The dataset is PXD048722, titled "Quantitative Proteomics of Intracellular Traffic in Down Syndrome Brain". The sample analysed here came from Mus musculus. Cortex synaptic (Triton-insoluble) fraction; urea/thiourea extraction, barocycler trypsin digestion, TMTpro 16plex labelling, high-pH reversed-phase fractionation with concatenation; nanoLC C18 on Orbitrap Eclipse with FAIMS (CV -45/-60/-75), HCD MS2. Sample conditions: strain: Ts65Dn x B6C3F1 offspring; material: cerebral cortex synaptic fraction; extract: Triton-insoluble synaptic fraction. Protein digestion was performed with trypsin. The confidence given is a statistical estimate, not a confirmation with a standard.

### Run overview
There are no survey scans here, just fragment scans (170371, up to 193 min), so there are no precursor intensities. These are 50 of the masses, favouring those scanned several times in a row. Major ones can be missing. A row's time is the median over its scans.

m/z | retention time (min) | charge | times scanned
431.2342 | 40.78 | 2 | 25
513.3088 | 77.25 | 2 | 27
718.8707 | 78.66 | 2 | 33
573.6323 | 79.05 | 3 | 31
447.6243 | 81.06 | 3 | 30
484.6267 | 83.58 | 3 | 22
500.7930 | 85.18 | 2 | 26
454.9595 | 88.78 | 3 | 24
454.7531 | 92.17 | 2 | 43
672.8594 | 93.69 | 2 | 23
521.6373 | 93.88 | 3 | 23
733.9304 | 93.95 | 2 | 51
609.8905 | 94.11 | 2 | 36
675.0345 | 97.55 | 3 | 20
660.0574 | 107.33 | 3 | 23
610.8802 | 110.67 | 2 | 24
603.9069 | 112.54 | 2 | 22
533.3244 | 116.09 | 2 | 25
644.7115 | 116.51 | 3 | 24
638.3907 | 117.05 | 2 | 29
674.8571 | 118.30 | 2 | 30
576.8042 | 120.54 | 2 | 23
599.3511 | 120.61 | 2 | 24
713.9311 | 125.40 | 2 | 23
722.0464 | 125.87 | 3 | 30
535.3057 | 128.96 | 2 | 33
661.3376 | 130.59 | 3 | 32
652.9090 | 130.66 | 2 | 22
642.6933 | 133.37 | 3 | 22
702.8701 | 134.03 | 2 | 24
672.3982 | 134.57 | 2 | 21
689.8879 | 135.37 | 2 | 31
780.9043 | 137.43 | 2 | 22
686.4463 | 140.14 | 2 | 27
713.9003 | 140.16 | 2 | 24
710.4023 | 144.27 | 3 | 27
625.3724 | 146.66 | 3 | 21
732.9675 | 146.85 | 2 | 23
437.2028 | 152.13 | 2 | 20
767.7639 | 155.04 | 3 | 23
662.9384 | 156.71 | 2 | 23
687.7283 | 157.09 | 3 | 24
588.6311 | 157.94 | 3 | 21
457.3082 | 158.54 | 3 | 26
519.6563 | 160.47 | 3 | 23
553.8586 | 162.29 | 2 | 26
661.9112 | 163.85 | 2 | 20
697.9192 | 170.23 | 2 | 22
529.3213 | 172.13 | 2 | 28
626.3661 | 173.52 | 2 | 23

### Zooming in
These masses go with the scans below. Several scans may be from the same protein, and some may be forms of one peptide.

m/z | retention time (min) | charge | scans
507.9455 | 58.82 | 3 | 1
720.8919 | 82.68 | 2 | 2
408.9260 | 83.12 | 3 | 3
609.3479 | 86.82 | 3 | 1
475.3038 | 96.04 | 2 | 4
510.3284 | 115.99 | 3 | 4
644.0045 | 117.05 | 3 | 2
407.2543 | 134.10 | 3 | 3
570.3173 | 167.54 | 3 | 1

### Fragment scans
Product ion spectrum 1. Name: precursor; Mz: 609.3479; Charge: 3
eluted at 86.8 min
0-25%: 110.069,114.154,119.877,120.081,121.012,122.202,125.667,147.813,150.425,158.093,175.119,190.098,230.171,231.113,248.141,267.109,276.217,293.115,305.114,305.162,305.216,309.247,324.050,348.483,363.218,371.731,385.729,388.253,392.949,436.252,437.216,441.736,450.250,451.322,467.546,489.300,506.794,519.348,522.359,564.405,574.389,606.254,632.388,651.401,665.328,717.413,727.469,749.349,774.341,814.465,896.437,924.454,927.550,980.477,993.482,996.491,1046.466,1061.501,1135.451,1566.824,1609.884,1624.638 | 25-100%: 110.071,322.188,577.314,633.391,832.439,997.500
Peak identities:
451.32	y1
522.36	y2
651.40	y3
814.47	y4
927.55	y5
519.35	b2
633.39	b3
385.73	b4 2+
450.25	b5 2+
506.79	b6 2+
441.74	b5-NH3 2+
110.07	imm(H)
305.22	tag ion
Likeliest peptide: [+304.2071]-TLNHEIYEAK[+304.2071]
Probability: 99%
Alternatives: none found

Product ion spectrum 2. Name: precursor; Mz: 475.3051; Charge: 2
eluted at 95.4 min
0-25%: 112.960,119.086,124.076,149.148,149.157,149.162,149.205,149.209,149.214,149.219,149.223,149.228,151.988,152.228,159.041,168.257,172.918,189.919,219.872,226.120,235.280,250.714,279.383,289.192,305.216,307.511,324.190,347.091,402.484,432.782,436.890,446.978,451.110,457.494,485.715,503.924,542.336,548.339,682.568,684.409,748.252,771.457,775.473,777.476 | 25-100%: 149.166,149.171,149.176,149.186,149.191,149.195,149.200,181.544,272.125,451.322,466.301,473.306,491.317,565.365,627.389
Peak identities: nothing assigned
Likeliest peptide: none found

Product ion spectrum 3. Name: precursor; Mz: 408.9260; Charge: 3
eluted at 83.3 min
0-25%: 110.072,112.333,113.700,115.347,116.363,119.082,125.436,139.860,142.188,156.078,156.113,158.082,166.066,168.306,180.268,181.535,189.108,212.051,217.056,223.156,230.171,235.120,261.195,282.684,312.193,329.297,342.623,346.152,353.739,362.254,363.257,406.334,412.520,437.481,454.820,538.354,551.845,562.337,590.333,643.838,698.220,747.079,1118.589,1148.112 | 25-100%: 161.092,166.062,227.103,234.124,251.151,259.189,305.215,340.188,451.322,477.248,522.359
Peak identities:
451.32	y1
522.36	y2
251.15	b2
477.25	b4
590.33	b5
223.16	a2
562.34	a5
340.19	internal PEL
110.07	imm(H)
305.22	tag ion
Likeliest peptide: IHPELLAK[+304.2071]
Probability: 99%
Alternatives: none found

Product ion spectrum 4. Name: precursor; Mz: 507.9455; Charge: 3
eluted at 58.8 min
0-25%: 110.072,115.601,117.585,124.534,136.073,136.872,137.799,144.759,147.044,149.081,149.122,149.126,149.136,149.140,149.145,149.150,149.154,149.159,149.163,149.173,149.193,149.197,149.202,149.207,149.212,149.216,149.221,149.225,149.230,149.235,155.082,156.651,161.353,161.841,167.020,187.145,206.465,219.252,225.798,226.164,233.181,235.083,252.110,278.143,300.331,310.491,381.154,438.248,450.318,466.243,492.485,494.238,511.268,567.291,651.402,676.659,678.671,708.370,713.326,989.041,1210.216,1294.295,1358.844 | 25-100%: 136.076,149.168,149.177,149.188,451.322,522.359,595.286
Compared with scan 1, the neutral mass is about 304.21 Da lighter. Recurring here: that scan's y1, y2 and y3.
Peak identities:
451.32	y1
226.16	y1 2+
522.36	y2
651.40	y3
466.24	b4
595.29	b5
708.37	b6
187.15	a2
438.25	a4
567.29	a5
381.15	internal NHE
494.24	internal LNHE
110.07	imm(H)
136.08	imm(Y)
Likeliest peptide: TLNHEIYEAK[+304.2071]
Probability: 99%
Alternatives: none found

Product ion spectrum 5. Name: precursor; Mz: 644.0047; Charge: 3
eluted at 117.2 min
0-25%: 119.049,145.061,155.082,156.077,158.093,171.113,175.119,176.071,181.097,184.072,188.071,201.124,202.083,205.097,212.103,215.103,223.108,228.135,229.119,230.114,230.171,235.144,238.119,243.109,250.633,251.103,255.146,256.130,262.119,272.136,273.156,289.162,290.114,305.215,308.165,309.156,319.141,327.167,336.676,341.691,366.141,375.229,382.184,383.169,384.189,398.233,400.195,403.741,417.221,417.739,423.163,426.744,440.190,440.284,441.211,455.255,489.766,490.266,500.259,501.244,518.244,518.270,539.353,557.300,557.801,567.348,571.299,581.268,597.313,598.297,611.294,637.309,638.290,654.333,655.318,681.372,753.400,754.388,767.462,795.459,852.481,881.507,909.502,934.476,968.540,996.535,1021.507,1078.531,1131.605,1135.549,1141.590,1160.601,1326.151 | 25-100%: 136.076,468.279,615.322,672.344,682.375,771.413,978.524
Peak identities:
175.12	y1
289.16	y2
417.22	y3
518.27	y4
615.32	y5
308.17	y5 2+
672.34	y6
336.68	y6 2+
771.41	y7
934.48	y8
1021.51	y9
1078.53	y10
1135.55	y11
468.28	b1
567.35	b2
682.38	b3
795.46	b4
852.48	b5
909.50	b6
996.54	b7
158.09	y1-NH3
272.14	y2-NH3
400.20	y3-NH3
500.26	y4-H2O
501.24	y4-NH3
250.63	y4-H2O 2+
597.31	y5-H2O
598.30	y5-NH3
654.33	y6-H2O
655.32	y6-NH3
753.40	y7-H2O
754.39	y7-NH3
978.52	b7-H2O
1141.59	b8-H2O
440.28	a1
539.35	a2
767.46	a4
881.51	a6
968.54	a7
145.06	internal GS
155.08	internal GP
171.11	internal LG
184.07	internal GGS-H2O
201.12	internal DL-CO
202.08	internal GGS
212.10	internal TQ-H2O
215.10	internal VD
223.11	internal SY-CO
228.14	internal LGG
229.12	internal DL
230.11	internal TQ
238.12	internal GPT-H2O
243.11	internal QN
251.10	internal SY
256.13	internal GPT
309.16	internal PTQ-H2O
327.17	internal PTQ
384.19	internal GPTQ
441.21	internal PTQN
136.08	imm(Y)
305.22	tag ion
Likeliest peptide: [+304.2071]-YVDLGGSYVGPTQNR
Probability: 99%
Alternatives: none found

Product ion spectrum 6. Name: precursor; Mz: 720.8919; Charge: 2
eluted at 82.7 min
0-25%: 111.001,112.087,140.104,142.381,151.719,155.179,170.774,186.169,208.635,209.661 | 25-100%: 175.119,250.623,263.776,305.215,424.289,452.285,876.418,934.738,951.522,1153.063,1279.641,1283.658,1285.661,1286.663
Peak identities:
175.12	y1
876.42	y9
452.29	b1
951.52	b7
424.29	a1
112.09	imm(R-NH3)
305.22	tag ion
Likeliest peptide: [+304.2071]-FIGGSGQVSER
Probability: 85%
Alternatives: none found

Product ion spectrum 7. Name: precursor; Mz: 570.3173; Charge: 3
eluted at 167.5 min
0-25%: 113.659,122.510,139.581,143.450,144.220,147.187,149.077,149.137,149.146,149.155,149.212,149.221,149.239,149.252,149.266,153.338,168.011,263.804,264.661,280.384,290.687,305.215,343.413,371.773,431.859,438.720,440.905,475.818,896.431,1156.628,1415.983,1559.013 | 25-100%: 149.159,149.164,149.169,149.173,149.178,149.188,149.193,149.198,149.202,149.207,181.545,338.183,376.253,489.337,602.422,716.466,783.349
Peak identities:
338.18	y2
783.35	y6
896.43	y7
376.25	b1
489.34	b2
602.42	b3
716.47	b4
305.22	tag ion
Likeliest peptide: [+304.2071]-AILNPLCQVDYR
Probability: 99%
Alternatives: none found

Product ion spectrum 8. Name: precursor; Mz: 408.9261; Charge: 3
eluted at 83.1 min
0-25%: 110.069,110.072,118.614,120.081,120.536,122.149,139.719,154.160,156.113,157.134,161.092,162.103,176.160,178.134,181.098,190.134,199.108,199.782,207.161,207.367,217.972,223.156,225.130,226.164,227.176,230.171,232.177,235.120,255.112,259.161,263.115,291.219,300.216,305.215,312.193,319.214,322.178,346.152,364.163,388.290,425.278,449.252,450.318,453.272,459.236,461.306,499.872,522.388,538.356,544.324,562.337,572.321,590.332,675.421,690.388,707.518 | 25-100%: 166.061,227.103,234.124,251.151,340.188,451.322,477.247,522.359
Same precursor as scan 3 and at about the same time. Recurring here: that scan's b2, b4, b5, y1 and y2.
Peak identities:
451.32	y1
226.16	y1 2+
522.36	y2
251.15	b2
477.25	b4
590.33	b5
459.24	b4-H2O
572.32	b5-H2O
223.16	a2
449.25	a4
562.34	a5
199.11	internal PE-CO
227.10	internal PE
227.18	internal LL
235.12	internal HP
322.18	internal PEL-H2O
340.19	internal PEL
346.15	internal HPE-H2O
364.16	internal HPE
453.27	internal PELL
110.07	imm(H)
305.22	tag ion
Likeliest peptide: IHPELLAK[+304.2071]
Probability: 98%
Alternatives: none found

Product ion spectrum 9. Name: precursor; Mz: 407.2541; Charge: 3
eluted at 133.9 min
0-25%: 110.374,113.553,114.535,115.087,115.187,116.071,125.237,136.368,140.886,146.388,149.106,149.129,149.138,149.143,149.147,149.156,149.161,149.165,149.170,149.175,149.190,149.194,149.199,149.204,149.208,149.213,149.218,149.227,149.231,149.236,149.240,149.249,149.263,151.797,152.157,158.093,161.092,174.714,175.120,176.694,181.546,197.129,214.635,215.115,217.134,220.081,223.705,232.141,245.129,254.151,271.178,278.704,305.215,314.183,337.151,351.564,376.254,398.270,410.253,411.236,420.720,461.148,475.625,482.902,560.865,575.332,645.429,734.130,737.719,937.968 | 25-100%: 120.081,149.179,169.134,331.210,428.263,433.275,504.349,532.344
Peak identities:
175.12	y1
232.14	y2
331.21	y3
428.26	y4
214.64	y4 2+
575.33	y5
376.25	b1
433.28	b2
532.34	b3
645.43	b4
158.09	y1-NH3
215.12	y2-NH3
314.18	y3-NH3
410.25	y4-H2O
411.24	y4-NH3
504.35	a3
169.13	internal PV-CO
197.13	internal PV
217.13	internal FP-CO
245.13	internal FP
254.15	internal PVG
120.08	imm(F)
305.22	tag ion
Likeliest peptide: [+304.2071]-AGVIFPVGR
Probability: 99%
Alternatives: none found

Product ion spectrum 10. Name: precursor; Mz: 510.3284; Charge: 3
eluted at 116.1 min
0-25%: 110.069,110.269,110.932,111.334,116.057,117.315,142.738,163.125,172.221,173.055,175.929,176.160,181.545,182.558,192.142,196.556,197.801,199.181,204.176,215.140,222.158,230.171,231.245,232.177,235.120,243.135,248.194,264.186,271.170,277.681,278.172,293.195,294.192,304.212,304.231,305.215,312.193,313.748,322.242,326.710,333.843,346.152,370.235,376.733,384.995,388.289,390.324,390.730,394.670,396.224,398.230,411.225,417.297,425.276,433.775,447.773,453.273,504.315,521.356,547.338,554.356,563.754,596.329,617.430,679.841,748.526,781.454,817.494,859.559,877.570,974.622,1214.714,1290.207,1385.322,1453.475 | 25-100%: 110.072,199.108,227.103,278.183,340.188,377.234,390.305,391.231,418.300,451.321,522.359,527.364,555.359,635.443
Relative to scan 8, the neutral mass is about 304.21 Da heavier. Recurring here: scan 8's y1 and y2. Moved by the same mass: scan 8's b2 to 555.36, b4 to 781.45.
Peak identities:
451.32	y1
522.36	y2
635.44	y3
748.53	y4
877.57	y5
293.20	y5 3+
974.62	y6
418.30	b1
555.36	b2
278.18	b2 2+
326.71	b3 2+
781.45	b4
391.23	b4 2+
447.77	b5 2+
504.32	b6 2+
617.43	y3-H2O
859.56	y5-H2O
547.34	y7-H2O 2+
390.31	a1
527.36	a2
199.11	internal PE-CO
215.14	internal EL-CO
227.10	internal PE
235.12	internal HP
243.14	internal EL
340.19	internal PEL
453.27	internal PELL
110.07	imm(H)
305.22	tag ion
Likeliest peptide: [+304.2071]-IHPELLAK[+304.2071]
Probability: 99%
Alternatives: none found

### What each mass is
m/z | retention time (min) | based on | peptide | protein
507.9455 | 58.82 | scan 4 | TLNHEIYEAK[+304.2071] | Maob
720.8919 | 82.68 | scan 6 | [+304.2071]-FIGGSGQVSER | Maob
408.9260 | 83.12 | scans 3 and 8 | IHPELLAK[+304.2071] | Macroh2a2 (or a close relative)
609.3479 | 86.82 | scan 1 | [+304.2071]-TLNHEIYEAK[+304.2071] | Maob
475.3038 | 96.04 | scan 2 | no label | -
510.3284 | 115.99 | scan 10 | [+304.2071]-IHPELLAK[+304.2071] | Macroh2a2 (or a close relative)
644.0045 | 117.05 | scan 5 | [+304.2071]-YVDLGGSYVGPTQNR | Maob
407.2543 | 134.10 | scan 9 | [+304.2071]-AGVIFPVGR | Macroh2a2 (or a close relative)
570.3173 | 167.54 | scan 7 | [+304.2071]-AILNPLCQVDYR | Sec23b

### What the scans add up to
- Scans 1, 4, 5 and 6: 3 peptides of Amine oxidase [flavin-containing] B (Maob, Q8BW75). These scans cover residues 53-67, 210-220 and 249-258 of its 520 residues.
- Scans 3, 8, 9 and 10: 2 peptides of Core histone macro-H2A.2 (Macroh2a2, Q8CCK0). These scans cover residues 19-27 and 109-116 of its 372 residues. Each could also come from a close relative.